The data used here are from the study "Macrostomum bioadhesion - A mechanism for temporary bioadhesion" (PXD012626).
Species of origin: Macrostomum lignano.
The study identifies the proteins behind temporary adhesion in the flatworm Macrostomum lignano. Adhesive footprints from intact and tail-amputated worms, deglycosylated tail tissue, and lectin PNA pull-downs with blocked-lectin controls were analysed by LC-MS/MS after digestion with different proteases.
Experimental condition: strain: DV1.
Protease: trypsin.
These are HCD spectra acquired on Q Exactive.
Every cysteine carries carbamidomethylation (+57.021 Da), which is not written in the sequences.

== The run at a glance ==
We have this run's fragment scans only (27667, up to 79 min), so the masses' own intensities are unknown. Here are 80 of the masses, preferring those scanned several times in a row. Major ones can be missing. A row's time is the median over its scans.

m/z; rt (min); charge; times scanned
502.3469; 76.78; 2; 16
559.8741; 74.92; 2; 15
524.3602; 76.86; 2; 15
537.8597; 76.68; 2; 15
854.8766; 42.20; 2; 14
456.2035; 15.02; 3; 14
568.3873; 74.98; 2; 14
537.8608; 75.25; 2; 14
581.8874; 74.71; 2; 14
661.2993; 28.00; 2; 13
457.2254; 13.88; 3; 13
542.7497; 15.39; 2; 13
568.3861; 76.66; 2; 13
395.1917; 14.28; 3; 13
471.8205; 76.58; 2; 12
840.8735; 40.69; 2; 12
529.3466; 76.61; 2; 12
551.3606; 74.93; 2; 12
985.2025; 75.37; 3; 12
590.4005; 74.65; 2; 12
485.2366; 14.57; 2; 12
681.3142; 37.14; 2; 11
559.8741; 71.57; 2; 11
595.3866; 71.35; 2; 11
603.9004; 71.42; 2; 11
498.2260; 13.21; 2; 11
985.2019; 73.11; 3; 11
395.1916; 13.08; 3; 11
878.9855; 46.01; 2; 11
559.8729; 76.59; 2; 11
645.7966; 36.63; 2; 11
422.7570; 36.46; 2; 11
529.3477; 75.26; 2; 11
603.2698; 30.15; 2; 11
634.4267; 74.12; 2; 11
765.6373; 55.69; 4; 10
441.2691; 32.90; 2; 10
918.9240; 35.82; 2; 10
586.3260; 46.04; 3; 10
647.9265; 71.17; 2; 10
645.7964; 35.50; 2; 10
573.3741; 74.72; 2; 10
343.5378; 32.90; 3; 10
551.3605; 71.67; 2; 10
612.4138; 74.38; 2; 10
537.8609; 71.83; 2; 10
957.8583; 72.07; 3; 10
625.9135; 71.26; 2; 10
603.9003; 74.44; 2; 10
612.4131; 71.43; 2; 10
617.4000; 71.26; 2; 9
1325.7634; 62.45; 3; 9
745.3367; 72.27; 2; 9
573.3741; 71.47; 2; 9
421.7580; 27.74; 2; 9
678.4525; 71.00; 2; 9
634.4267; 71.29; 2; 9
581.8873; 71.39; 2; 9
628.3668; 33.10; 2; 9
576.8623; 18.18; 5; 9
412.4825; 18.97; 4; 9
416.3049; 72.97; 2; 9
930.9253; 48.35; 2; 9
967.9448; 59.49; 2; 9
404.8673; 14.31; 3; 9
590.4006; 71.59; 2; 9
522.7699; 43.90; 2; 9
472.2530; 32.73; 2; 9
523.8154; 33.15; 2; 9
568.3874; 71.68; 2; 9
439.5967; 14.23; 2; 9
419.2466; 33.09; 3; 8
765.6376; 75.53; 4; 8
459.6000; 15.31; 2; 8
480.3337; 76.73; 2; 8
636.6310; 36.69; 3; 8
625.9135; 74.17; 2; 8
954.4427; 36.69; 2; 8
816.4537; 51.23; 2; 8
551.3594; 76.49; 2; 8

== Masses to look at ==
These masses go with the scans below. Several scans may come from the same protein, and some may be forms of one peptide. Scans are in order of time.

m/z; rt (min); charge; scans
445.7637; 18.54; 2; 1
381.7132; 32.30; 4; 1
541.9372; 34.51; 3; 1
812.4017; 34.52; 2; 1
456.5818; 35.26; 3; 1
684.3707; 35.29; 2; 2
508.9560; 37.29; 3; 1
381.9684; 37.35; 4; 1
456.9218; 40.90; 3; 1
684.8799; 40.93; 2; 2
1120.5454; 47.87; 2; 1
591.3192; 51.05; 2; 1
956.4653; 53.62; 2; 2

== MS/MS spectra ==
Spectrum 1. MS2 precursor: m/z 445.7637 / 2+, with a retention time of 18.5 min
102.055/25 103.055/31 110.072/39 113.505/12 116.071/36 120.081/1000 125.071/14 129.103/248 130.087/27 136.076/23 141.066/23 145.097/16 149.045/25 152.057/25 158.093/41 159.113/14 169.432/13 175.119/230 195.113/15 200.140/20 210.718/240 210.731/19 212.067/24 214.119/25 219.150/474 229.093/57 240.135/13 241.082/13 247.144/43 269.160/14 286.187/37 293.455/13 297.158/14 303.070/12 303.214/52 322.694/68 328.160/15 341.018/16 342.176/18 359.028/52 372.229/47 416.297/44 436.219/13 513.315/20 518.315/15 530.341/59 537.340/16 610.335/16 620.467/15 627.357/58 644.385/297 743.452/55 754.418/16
Putative peptide: FVNNIKR
Assignment confidence: 99%
Source protein: a variant or close relative of Uncharacterized protein (BOX15_Mlig010589g1, A0A267DI56)
Assignments:
F immonium	120.081
y1-NH3	158.093
y1	175.119
VN internal	214.119
a2	219.150
NN internal	229.093
b2	247.144
y2-NH3	286.187
y2	303.214
y5²⁺	322.694
VNN internal	328.160
NNI internal	342.176
y6²⁺	372.229
y3	416.297
y4-NH3	513.315
y4	530.341
y5-NH3	627.357
y5	644.385
y6	743.452

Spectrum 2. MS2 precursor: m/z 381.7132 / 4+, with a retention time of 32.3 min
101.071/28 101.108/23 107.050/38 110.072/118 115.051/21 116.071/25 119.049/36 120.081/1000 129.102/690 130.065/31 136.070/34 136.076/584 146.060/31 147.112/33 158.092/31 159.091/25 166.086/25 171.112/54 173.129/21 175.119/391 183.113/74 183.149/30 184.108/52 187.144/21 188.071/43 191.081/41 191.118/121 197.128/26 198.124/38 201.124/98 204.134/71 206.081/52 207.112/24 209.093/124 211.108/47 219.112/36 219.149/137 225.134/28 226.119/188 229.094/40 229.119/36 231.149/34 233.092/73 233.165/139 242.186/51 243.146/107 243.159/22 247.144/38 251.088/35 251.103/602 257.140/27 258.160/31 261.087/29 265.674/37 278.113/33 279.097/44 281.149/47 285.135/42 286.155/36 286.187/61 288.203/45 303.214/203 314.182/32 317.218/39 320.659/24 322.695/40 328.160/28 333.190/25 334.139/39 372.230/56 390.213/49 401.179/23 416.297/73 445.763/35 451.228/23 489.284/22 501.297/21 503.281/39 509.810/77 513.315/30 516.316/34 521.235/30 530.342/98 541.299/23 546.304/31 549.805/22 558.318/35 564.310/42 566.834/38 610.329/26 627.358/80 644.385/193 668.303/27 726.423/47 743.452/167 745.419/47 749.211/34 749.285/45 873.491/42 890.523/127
Compared with scan 1, this peptide measures about 633.31 Da heavier. The peaks in common include scan 1's y1, y2, y3, y4, y5, y5²⁺, y6 and y6²⁺.
Putative peptide: LDYNKFVNNIKR
Assignment confidence: 99%
Source protein: a variant or close relative of Uncharacterized protein (BOX15_Mlig010589g1, A0A267DI56)
Assignments:
K immonium	101.108
F immonium	120.081
Y immonium	136.076
y1-NH3	158.092
y1	175.119
a2	201.124
b2-H2O	211.108
FV-CO internal	219.149
NN internal	229.094
b2	229.119
IK internal	242.186
NK internal	243.146
FV internal	247.144
DY-CO internal	251.103
y4²⁺	265.674
YN internal	278.113
DY internal	279.097
y2-NH3	286.187
y2	303.214
y5-NH3²⁺	314.182
y5²⁺	322.695
VNN internal	328.160
y6²⁺	372.230
NKF internal	390.213
y3	416.297
y7²⁺	445.763
NKFV internal	489.284
y8-NH3²⁺	501.297
y8²⁺	509.810
y4-NH3	513.315
DYNK internal	521.235
y4	530.342
y9-NH3²⁺	558.318
y9²⁺	566.834
y5-NH3	627.358
y5	644.385
y6-NH3	726.423
y6	743.452
y7-NH3	873.491
y7	890.523

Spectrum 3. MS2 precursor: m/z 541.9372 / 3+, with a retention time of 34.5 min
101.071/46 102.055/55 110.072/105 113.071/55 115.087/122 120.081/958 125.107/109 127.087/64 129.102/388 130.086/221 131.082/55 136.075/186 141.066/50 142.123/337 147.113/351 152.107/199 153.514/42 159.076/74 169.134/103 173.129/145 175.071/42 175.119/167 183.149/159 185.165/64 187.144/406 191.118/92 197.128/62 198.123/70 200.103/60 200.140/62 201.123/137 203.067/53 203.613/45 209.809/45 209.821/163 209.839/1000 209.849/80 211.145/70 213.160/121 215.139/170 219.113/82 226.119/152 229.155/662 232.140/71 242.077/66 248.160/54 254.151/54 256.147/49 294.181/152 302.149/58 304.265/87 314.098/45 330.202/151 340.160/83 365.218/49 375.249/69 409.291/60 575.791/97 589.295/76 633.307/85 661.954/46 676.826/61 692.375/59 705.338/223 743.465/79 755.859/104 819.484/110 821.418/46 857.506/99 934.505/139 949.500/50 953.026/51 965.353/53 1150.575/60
Putative peptide: LTGSDSEDALRNAFK
Assignment confidence: 99%
Source protein: a variant or close relative of Uncharacterized protein (BOX15_Mlig010589g1, A0A267DI56)
Assignments:
E immonium	102.055
F immonium	120.081
y1-H2O	129.102
y1-NH3	130.086
y1	147.113
a2	187.144
b2-H2O	197.128
b2	215.139
b3-H2O	254.151
y2	294.181
y3	365.218
y10²⁺	575.791
y11²⁺	633.307
y12²⁺	676.826
y13²⁺	705.338
y14²⁺	755.859
y7	819.484
y8	934.505
y10	1150.575

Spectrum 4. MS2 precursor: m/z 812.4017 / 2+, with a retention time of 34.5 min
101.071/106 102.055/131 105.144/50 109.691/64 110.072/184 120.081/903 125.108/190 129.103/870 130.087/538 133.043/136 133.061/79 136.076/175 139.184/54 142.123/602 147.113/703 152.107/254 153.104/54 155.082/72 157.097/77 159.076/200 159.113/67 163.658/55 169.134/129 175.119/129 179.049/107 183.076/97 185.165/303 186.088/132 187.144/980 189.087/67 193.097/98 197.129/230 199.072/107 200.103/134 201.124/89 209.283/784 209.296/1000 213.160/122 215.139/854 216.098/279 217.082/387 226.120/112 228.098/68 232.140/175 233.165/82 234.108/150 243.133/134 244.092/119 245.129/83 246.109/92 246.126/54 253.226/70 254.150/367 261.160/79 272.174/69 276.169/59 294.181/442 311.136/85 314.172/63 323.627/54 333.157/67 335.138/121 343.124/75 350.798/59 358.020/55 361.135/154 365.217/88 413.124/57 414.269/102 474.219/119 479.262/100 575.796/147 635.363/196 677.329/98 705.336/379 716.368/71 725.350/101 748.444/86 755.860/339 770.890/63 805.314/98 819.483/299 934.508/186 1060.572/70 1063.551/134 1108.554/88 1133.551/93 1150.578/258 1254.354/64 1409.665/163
The same neutral mass as scan 3, in a different charge state and at about the same time. The peaks in common include scan 3's y2, y3, y7, y8, y10, y10²⁺, y13²⁺ and y14²⁺.
Putative peptide: LTGSDSEDALRNAFK
Assignment confidence: 99%
Source protein: a variant or close relative of Uncharacterized protein (BOX15_Mlig010589g1, A0A267DI56)
Assignments:
E immonium	102.055
F immonium	120.081
y1-H2O	129.103
y1-NH3	130.087
y1	147.113
TG internal	159.076
NA internal	186.088
a2	187.144
SE-CO internal	189.087
b2-H2O	197.129
SE-H2O internal	199.072
b2	215.139
SE internal	217.082
TGS-H2O internal	228.098
TGS internal	246.109
b3-H2O	254.150
y2-H2O	276.169
y2	294.181
NAF internal	333.157
TGSD internal	361.135
y3	365.217
b5	474.219
y4	479.262
y10²⁺	575.796
y5	635.363
y13²⁺	705.336
y6	748.444
y14²⁺	755.860
b8	805.314
y7	819.483
y8	934.508
y9	1063.551
y10-NH3	1133.551
y10	1150.578
y13	1409.665

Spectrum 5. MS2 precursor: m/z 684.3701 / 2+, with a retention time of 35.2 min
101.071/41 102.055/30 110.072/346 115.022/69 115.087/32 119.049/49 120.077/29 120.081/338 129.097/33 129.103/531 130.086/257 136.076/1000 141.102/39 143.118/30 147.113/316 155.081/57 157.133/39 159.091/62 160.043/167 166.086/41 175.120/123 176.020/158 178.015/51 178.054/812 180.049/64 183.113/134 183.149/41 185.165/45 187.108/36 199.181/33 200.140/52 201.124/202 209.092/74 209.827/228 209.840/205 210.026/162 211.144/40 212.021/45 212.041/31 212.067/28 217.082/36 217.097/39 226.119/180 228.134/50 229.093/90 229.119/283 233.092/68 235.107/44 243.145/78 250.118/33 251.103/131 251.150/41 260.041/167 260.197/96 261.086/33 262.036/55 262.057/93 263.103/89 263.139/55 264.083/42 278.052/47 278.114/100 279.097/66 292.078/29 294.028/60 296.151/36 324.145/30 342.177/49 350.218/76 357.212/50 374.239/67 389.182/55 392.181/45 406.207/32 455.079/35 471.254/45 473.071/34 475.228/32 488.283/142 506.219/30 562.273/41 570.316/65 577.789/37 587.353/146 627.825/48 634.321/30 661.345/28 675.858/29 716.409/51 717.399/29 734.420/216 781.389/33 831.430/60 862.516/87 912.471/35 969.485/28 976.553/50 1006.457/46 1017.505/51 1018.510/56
Compared with scan 2, the neutral mass is about 156.10 Da lighter. The peaks in common include scan 2's b2. Moved by the same mass: that scan's y2 to 147.113 (y1 here), y3 to 260.197 (y2 here), y4 to 374.239 (y3 here), y5 to 488.283 (y4 here), y6 to 587.353 (y5 here).
Putative peptide: LDYNKFVNNIK
Assignment confidence: 99%
Source protein: a variant or close relative of Uncharacterized protein (BOX15_Mlig010589g1, A0A267DI56)
Assignments:
F immonium	120.081
y1-H2O	129.103
y1-NH3	130.086
Y immonium	136.076
y1	147.113
a2	201.124
b2	229.119
y2	260.197
NNI internal	342.177
y3-NH3	357.212
y3	374.239
b3	392.181
YNK internal	406.207
y4-NH3	471.254
FVNN internal	475.228
y4	488.283
y9²⁺	570.316
y5	587.353
y10²⁺	627.825
b5	634.321
parent-NH3²⁺	675.858
y6-NH3	717.399
y6	734.420
b6	781.389
y7	862.516
y8	976.553

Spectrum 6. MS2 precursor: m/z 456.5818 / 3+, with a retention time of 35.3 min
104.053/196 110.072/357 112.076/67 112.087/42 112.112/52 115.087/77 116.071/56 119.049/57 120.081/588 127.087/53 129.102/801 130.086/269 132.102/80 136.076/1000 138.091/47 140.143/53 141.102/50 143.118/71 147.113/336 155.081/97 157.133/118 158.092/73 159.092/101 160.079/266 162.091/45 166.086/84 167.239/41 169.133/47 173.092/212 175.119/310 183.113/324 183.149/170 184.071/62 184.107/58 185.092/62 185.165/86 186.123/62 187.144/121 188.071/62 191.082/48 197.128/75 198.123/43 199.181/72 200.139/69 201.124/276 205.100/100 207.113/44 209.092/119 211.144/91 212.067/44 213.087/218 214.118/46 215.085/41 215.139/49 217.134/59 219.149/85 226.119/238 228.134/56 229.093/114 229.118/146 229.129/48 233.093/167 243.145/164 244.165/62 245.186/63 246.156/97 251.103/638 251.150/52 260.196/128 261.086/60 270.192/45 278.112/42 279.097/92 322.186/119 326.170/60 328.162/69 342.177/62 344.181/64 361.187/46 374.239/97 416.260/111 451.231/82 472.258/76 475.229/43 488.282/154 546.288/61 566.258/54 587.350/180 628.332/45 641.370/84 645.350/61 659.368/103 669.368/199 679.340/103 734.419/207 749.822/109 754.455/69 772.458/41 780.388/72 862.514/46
The same neutral mass as scan 5, at another charge and at about the same time. The peaks in common include scan 5's b2, y1, y2, y3, y4, y5, y6 and y7.
Putative peptide: LDYNKFVNNIK
Assignment confidence: 99%
Source protein: a variant or close relative of Uncharacterized protein (BOX15_Mlig010589g1, A0A267DI56)
Assignments:
F immonium	120.081
y1-H2O	129.102
y1-NH3	130.086
Y immonium	136.076
y1	147.113
a2	201.124
b2	229.118
y2	260.196
VNN internal	328.162
NNI internal	342.177
FVN internal	361.187
y3	374.239
FVNN internal	475.229
y4	488.282
y5	587.350
y6	734.419
y7	862.514

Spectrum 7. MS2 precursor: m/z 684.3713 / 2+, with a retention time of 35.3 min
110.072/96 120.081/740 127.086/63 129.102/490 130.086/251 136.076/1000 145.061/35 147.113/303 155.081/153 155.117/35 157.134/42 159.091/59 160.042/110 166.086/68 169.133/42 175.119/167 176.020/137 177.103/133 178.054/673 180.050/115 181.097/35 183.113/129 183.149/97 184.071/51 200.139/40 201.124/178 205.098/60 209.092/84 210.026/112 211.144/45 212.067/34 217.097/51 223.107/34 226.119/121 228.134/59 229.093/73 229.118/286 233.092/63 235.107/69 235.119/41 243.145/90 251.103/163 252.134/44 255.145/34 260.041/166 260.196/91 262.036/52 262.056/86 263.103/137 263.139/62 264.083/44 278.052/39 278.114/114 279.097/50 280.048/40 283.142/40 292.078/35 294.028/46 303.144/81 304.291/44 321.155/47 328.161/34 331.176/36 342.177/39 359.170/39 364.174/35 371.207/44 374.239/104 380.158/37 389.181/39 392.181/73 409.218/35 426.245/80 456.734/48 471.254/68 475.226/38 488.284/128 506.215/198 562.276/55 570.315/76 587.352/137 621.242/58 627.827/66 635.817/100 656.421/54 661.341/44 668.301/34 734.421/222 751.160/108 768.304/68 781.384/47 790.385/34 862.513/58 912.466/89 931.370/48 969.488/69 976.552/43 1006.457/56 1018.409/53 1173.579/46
The same precursor as scan 5 and at about the same time. Recurring here: that scan's y3, y4, y5, y6, y7, y8, y9²⁺ and y10²⁺.
Putative peptide: LDYNKFVNNIK
Assignment confidence: 99%
Source protein: a variant or close relative of Uncharacterized protein (BOX15_Mlig010589g1, A0A267DI56)
Assignments:
F immonium	120.081
y1-H2O	129.102
y1-NH3	130.086
Y immonium	136.076
y1	147.113
a2	201.124
b2	229.118
y2	260.196
VNN internal	328.161
NNI internal	342.177
y3	374.239
b3	392.181
y4-NH3	471.254
FVNN internal	475.226
y4	488.284
y9²⁺	570.315
y5	587.352
y10²⁺	627.827
y6	734.421
b6	781.384
y7	862.513
y8	976.552

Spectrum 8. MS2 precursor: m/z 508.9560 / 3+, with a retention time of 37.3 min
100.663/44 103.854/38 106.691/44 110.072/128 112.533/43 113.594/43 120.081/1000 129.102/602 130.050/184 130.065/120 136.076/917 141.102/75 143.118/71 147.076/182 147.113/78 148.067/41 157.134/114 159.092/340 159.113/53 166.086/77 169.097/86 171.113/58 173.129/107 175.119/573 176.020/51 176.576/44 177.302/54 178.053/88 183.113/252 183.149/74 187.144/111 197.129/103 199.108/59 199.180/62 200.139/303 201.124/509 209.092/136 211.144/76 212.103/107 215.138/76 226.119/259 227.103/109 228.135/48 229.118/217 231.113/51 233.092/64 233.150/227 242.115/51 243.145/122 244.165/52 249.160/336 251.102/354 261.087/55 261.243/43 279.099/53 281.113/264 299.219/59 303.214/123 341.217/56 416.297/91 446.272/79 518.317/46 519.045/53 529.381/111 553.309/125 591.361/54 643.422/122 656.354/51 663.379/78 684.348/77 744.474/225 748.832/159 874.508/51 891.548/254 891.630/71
Putative peptide: LDYNKFTNLIKR
Assignment confidence: 99%
Source protein: a variant or close relative of Uncharacterized protein (BOX15_Mlig010589g1, A0A267DI56)
Assignments:
F immonium	120.081
Y immonium	136.076
y1	175.119
y3-NH3²⁺	200.139
a2	201.124
NL internal	228.135
b2	229.118
NK internal	243.145
DY-CO internal	251.102
DY internal	279.099
y2	303.214
NLI internal	341.217
y3	416.297
y7²⁺	446.272
y4	529.381
y5	643.422
y6	744.474
y7-NH3	874.508
y7	891.548

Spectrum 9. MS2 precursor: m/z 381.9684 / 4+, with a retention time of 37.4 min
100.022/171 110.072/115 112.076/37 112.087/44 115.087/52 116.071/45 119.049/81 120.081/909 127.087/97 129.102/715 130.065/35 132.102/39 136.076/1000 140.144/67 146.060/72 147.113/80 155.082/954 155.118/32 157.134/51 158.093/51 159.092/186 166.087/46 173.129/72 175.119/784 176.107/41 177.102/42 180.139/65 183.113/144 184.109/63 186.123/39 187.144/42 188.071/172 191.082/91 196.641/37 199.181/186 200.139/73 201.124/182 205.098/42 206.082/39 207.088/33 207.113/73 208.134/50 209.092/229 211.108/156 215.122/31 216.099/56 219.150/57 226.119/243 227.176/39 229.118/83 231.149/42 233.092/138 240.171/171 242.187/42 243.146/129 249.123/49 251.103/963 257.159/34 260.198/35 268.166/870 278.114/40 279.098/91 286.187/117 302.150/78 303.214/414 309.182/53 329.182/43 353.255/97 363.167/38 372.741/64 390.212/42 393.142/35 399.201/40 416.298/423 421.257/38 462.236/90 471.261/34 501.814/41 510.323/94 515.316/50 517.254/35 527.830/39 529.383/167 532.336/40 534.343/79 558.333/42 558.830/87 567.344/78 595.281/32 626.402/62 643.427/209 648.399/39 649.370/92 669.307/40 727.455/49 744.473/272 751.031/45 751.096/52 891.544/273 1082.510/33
The same neutral mass as scan 8, in a different charge state and at about the same time. The peaks in common include that scan's b2, y1, y2, y3, y4, y5, y6 and y7.
Putative peptide: LDYNKFTNLIKR
Assignment confidence: 99%
Source protein: a variant or close relative of Uncharacterized protein (BOX15_Mlig010589g1, A0A267DI56)
Assignments:
R-NH3 immonium	112.087
F immonium	120.081
Y immonium	136.076
y1-NH3	158.093
y1	175.119
y3-NH3²⁺	200.139
a2	201.124
b2-H2O	211.108
b2	229.118
y2-NH3	286.187
y2	303.214
TNL internal	329.182
FTN internal	363.167
y6²⁺	372.741
NKF internal	390.212
DYN internal	393.142
y3	416.298
y11³⁺	471.261
y8-NH3²⁺	501.814
y8²⁺	510.323
y4	529.383
y9-H2O²⁺	558.333
y9-NH3²⁺	558.830
y9²⁺	567.344
y5-NH3	626.402
y5	643.427
y6	744.473
y7	891.544

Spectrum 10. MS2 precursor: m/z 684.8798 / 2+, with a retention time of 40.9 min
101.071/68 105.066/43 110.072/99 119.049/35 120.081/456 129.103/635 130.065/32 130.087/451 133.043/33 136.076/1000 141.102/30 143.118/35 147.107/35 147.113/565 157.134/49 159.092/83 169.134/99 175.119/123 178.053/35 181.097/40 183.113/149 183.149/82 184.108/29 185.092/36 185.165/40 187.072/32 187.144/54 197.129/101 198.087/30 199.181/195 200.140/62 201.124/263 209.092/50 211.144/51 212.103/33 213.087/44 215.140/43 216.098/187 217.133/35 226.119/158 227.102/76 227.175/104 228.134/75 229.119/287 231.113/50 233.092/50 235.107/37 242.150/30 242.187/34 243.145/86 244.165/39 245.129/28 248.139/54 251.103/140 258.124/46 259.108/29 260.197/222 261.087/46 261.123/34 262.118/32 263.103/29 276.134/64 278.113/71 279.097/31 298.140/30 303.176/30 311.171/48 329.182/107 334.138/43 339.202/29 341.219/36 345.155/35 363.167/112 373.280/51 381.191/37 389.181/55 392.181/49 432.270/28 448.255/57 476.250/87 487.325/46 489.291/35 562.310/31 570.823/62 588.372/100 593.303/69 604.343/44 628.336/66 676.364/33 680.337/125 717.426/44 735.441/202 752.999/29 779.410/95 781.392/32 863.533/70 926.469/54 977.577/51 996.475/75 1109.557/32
Compared with scan 9, this peptide measures about 156.10 Da lighter. Shared peaks include scan 9's b2. Moved by the same mass: scan 9's y2 to 147.113 (y1 here), y3 to 260.197 (y2 here), y4 to 373.280 (y3 here), y5 to 487.325 (y4 here), y6 to 588.372 (y5 here).
Putative peptide: LDYNKFTNLIK
Assignment confidence: 99%
Source protein: a variant or close relative of Uncharacterized protein (BOX15_Mlig010589g1, A0A267DI56)
Assignments:
F immonium	120.081
y1-H2O	129.103
y1-NH3	130.087
Y immonium	136.076
y1	147.113
TN-H2O internal	198.087
LI-CO internal	199.181
NL-CO internal	200.140
a2	201.124
TN internal	216.098
LI internal	227.175
NL internal	228.134
b2	229.119
y2-H2O	242.187
NK internal	243.145
DY-CO internal	251.103
y2	260.197
YN internal	278.113
DY internal	279.097
TNL-H2O internal	311.171
TNL internal	329.182
NLI internal	341.219
FTN-H2O internal	345.155
FTN internal	363.167
y3	373.280
b3	392.181
y7²⁺	432.270
FTNL internal	476.250
y4	487.325
y8²⁺	489.291
y9-NH3²⁺	562.310
y9²⁺	570.823
y5	588.372
y10²⁺	628.336
parent-NH3²⁺	676.364
y6-H2O	717.426
y6	735.441
b6	781.392
y7	863.533
y8	977.577
b8	996.475
b9	1109.557

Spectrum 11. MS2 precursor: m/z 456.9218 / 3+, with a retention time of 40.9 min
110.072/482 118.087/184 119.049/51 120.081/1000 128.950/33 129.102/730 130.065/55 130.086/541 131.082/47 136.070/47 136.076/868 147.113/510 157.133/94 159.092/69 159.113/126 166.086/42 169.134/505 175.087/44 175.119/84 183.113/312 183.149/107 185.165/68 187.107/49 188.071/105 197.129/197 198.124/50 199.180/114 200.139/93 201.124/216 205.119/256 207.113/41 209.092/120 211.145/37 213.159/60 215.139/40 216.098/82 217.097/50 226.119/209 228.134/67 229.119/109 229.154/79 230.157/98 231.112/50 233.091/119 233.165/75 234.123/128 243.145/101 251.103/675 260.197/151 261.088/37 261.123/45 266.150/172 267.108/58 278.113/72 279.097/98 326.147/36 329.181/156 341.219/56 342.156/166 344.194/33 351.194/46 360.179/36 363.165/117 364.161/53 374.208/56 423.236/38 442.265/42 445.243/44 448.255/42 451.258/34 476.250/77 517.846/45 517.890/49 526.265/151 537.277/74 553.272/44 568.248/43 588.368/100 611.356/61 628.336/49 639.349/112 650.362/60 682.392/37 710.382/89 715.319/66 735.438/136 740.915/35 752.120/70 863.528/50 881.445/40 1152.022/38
The same neutral mass as scan 10, at another charge and at about the same time. The peaks in common include that scan's b2, y1, y2, y5, y6, y7 and y10²⁺.
Putative peptide: LDYNKFTNLIK
Assignment confidence: 99%
Source protein: a variant or close relative of Uncharacterized protein (BOX15_Mlig010589g1, A0A267DI56)
Assignments:
F immonium	120.081
y1-H2O	129.102
y1-NH3	130.086
Y immonium	136.076
y1	147.113
a2	201.124
b2	229.119
y2	260.197
TNL internal	329.181
NLI internal	341.219
FTN internal	363.165
TNLI internal	442.265
FTNL internal	476.250
YNKF internal	553.272
y5	588.368
y10²⁺	628.336
y6	735.438
y7	863.528

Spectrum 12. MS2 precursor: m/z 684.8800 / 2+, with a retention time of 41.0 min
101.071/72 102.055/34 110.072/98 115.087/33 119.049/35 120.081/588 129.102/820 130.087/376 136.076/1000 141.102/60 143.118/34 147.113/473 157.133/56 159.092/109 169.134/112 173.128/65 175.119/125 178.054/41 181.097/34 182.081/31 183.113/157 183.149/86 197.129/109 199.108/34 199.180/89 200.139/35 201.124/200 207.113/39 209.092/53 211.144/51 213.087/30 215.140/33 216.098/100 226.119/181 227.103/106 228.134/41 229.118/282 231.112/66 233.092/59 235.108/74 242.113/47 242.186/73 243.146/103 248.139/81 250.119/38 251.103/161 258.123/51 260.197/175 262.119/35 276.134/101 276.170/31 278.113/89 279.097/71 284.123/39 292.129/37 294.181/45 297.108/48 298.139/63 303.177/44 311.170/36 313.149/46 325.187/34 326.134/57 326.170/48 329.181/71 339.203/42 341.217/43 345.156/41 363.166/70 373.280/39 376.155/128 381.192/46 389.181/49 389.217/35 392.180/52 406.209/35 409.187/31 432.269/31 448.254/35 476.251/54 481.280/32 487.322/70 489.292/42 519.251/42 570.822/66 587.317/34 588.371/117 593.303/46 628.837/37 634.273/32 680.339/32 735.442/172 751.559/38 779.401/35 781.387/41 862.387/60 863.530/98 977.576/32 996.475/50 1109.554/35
The same precursor as scan 10 and at about the same time. Recurring here: that scan's y4, y5, y6, y7, y7²⁺, y8, y8²⁺ and y9²⁺.
Putative peptide: LDYNKFTNLIK
Assignment confidence: 99%
Source protein: a variant or close relative of Uncharacterized protein (BOX15_Mlig010589g1, A0A267DI56)
Assignments:
F immonium	120.081
y1-H2O	129.102
y1-NH3	130.087
Y immonium	136.076
y1	147.113
NL-CO internal	200.139
a2	201.124
TN internal	216.098
NL internal	228.134
b2	229.118
y2-H2O	242.186
NK internal	243.146
YN-CO internal	250.119
DY-CO internal	251.103
y2	260.197
KF internal	276.170
YN internal	278.113
DY internal	279.097
TNL-H2O internal	311.170
TNL internal	329.181
NLI internal	341.217
FTN-H2O internal	345.156
FTN internal	363.166
y3	373.280
b3	392.180
YNK internal	406.209
y7²⁺	432.269
FTNL internal	476.251
y4	487.322
y8²⁺	489.292
y9²⁺	570.822
y5	588.371
y6	735.442
b6	781.387
y7	863.530
y8	977.576
b8	996.475
b9	1109.554

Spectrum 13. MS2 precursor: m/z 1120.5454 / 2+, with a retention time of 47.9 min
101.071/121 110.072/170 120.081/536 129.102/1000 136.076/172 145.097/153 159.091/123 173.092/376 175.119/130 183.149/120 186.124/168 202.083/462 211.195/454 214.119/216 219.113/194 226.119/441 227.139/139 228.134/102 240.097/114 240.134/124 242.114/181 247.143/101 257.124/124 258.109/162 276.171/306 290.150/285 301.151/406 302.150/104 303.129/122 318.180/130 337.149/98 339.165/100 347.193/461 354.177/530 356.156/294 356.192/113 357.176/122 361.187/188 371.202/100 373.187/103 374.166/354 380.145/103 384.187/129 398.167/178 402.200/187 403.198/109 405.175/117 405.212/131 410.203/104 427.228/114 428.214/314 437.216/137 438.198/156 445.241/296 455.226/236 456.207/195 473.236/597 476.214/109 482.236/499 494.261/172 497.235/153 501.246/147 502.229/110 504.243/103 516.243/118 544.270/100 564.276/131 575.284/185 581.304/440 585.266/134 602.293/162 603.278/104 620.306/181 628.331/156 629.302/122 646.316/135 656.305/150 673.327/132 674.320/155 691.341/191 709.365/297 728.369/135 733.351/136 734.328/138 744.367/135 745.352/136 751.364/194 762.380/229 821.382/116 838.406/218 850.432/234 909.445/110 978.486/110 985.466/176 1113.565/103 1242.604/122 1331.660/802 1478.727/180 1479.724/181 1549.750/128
Putative peptide: ATSNVFAAFPQQQVQEFKEA
Assignment confidence: 90%
Source protein: Uncharacterized protein (BOX15_Mlig010589g1, A0A267DI56)
Assignments:
Q immonium	101.071
F immonium	120.081
a2	145.097
b2	173.092
b3-H2O	242.114
FAA internal	290.150
SNV internal	301.151
TSN internal	303.129
VFA internal	318.180
VQE-H2O internal	339.165
y3	347.193
PQQ internal	354.177
b4-H2O	356.156
QQV internal	356.192
VQE internal	357.176
NVF internal	361.187
FPQ internal	373.187
b4	374.166
TSNV internal	402.200
QEF internal	405.175
EFK internal	405.212
FAAF internal	437.216
a5	445.241
b5-H2O	455.226
b5-NH3	456.207
b5	473.236
PQQQ internal	482.236
y4	494.261
FPQQ internal	501.246
VQEF internal	504.243
PQQQV internal	581.304
b6-H2O	602.293
b6-NH3	603.278
b6	620.306
b7-H2O	673.327
b7-NH3	674.320
b7	691.341
PQQQVQ internal	709.365
y6-H2O	733.351
b8-H2O	744.367
b8-NH3	745.352
y6	751.364
b8	762.380
y7	850.432
b9	909.445
y8	978.486
y11	1331.660
y12	1478.727
y12 isotope	1479.724

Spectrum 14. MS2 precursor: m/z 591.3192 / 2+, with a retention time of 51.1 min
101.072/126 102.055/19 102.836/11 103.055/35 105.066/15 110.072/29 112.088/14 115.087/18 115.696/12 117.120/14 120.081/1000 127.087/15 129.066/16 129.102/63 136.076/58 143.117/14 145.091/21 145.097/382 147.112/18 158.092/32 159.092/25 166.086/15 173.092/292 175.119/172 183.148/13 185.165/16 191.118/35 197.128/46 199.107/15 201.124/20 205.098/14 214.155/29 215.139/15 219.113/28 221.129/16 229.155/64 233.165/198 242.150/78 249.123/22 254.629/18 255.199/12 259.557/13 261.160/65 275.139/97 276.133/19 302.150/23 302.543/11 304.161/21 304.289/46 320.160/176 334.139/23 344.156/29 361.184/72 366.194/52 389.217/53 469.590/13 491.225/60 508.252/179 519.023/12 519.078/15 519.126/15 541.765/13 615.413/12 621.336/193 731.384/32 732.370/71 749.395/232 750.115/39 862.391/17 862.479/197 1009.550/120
Putative peptide: TAFLQIFGER
Assignment confidence: 99%
Source protein: a variant or close relative of Uncharacterized protein (BOX15_Mlig010589g1, A0A267DI56)
Assignments:
Q immonium	101.072
E immonium	102.055
R-NH3 immonium	112.088
F immonium	120.081
a2	145.097
y1-NH3	158.092
b2	173.092
y1	175.119
AF-CO internal	191.118
FG internal	205.098
LQ-CO internal	214.155
AF internal	219.113
FL-CO internal	233.165
LQ internal	242.150
FL internal	261.160
b3-H2O	302.150
y2	304.161
b3	320.160
FGE internal	334.139
y3-NH3	344.156
y3	361.184
y6-H2O²⁺	366.194
FLQ internal	389.217
y4-NH3	491.225
y4	508.252
y5	621.336
y6-H2O	731.384
y6-NH3	732.370
y6	749.395
y7	862.479
y8	1009.550

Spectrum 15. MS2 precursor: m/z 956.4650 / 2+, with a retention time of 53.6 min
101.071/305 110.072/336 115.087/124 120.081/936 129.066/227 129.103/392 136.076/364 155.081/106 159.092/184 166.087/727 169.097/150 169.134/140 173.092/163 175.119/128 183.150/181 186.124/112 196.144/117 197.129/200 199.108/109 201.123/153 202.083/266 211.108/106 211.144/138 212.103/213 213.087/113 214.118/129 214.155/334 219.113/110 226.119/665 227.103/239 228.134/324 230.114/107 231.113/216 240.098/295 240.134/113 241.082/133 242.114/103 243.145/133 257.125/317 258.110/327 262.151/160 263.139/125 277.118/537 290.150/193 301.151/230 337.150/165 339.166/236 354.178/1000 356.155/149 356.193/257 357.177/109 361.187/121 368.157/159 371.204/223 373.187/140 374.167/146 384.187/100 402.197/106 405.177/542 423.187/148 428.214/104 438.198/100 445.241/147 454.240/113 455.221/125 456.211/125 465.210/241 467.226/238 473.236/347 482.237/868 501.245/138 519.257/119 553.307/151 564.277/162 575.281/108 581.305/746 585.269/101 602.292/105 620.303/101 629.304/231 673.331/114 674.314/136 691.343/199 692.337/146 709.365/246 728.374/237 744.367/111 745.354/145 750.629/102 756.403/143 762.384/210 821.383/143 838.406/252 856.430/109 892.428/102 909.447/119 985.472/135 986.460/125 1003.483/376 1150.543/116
Against scan 13, this peptide measures about 328.16 Da lighter. Shared peaks include that scan's b2, b4, b5, b6, b7, b8 and b9. Moved by the same mass: that scan's y11 to 1003.483 (y8 here), y12 to 1150.543 (y9 here).
Putative peptide: ATSNVFAAFPQQQVQEF
Assignment confidence: 99%
Source protein: Uncharacterized protein (BOX15_Mlig010589g1, A0A267DI56)
Assignments:
Q immonium	101.071
F immonium	120.081
b2-H2O	155.081
y1	166.087
b2	173.092
b3-H2O	242.114
y2-H2O	277.118
FAA internal	290.150
SNV internal	301.151
VQE-H2O internal	339.166
PQQ internal	354.178
b4-H2O	356.155
QQV internal	356.193
VQE internal	357.177
NVF internal	361.187
FPQ internal	373.187
b4	374.167
TSNV internal	402.197
y3-H2O	405.177
y3	423.187
a5	445.241
b5-H2O	455.221
b5-NH3	456.211
b5	473.236
PQQQ internal	482.237
FPQQ internal	501.245
PQQQV internal	581.305
b6-H2O	602.292
b6	620.303
b7-H2O	673.331
b7-NH3	674.314
b7	691.343
PQQQVQ internal	709.365
b8-H2O	744.367
b8-NH3	745.354
b8	762.384
b9-NH3	892.428
b9	909.447
y8-H2O	985.472
y8-NH3	986.460
y8	1003.483
y9	1150.543

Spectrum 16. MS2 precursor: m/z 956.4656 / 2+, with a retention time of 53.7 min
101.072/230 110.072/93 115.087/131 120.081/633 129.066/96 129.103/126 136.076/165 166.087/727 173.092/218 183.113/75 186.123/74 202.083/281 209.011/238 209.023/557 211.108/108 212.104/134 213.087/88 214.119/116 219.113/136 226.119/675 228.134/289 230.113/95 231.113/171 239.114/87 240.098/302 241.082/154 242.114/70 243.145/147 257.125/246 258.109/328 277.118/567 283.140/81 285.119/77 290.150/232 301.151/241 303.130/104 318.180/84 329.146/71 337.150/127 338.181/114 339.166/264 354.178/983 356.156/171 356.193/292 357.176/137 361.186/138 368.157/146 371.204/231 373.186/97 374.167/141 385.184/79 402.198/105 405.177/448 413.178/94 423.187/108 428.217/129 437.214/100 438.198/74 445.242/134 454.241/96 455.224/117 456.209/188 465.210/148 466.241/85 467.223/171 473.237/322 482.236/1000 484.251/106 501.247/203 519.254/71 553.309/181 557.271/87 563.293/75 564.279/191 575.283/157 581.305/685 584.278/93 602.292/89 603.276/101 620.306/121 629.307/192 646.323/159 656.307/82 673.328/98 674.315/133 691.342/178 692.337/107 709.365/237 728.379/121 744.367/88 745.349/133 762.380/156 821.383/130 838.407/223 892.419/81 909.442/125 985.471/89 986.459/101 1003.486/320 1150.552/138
Same precursor as scan 15 and at about the same time. Recurring here: that scan's b6, b7, b8, b9, y1, y3, y8 and y9.
Putative peptide: ATSNVFAAFPQQQVQEF
Assignment confidence: 99%
Source protein: Uncharacterized protein (BOX15_Mlig010589g1, A0A267DI56)
Assignments:
Q immonium	101.072
F immonium	120.081
y1	166.087
b2	173.092
b3-H2O	242.114
y2-H2O	277.118
SNV-H2O internal	283.140
TSN-H2O internal	285.119
FAA internal	290.150
SNV internal	301.151
TSN internal	303.130
VFA internal	318.180
VQE-H2O internal	339.166
PQQ internal	354.178
b4-H2O	356.156
QQV internal	356.193
VQE internal	357.176
NVF internal	361.186
FPQ internal	373.186
b4	374.167
QQQ internal	385.184
TSNV internal	402.198
y3-H2O	405.177
y3	423.187
a5	445.242
b5-H2O	455.224
b5-NH3	456.209
b5	473.237
PQQQ internal	482.236
QQQV internal	484.251
FPQQ internal	501.247
PQQQV internal	581.305
b6-H2O	602.292
b6-NH3	603.276
b6	620.306
b7-H2O	673.328
b7-NH3	674.315
b7	691.342
PQQQVQ internal	709.365
b8-H2O	744.367
b8-NH3	745.349
b8	762.380
b9-NH3	892.419
b9	909.442
y8-H2O	985.471
y8-NH3	986.459
y8	1003.486
y9	1150.552

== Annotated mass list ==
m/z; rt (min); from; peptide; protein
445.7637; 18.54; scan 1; FVNNIKR; a variant or close relative of Uncharacterized protein (A0A267DI56)
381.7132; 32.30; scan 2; LDYNKFVNNIKR; a variant or close relative of Uncharacterized protein (A0A267DI56)
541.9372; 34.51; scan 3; LTGSDSEDALRNAFK; a variant or close relative of Uncharacterized protein (A0A267DI56)
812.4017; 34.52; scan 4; LTGSDSEDALRNAFK; a variant or close relative of Uncharacterized protein (A0A267DI56)
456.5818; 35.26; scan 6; LDYNKFVNNIK; a variant or close relative of Uncharacterized protein (A0A267DI56)
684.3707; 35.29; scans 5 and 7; LDYNKFVNNIK; a variant or close relative of Uncharacterized protein (A0A267DI56)
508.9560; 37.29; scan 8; LDYNKFTNLIKR; a variant or close relative of Uncharacterized protein (A0A267DI56)
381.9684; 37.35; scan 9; LDYNKFTNLIKR; a variant or close relative of Uncharacterized protein (A0A267DI56)
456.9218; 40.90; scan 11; LDYNKFTNLIK; a variant or close relative of Uncharacterized protein (A0A267DI56)
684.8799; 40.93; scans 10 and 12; LDYNKFTNLIK; a variant or close relative of Uncharacterized protein (A0A267DI56)
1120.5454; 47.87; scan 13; ATSNVFAAFPQQQVQEFKEA; Uncharacterized protein (A0A267DI56)
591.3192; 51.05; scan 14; TAFLQIFGER; a variant or close relative of Uncharacterized protein (A0A267DI56)
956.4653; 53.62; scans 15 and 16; ATSNVFAAFPQQQVQEF; Uncharacterized protein (A0A267DI56)

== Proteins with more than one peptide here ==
- Scans 1, 2, 3, 4, 5, 6, 7, 8, 9, 10, 11, 12, 13, 14, 15 and 16: 9 peptides of Uncharacterized protein (BOX15_Mlig010589g1, A0A267DI56) or of its close relatives.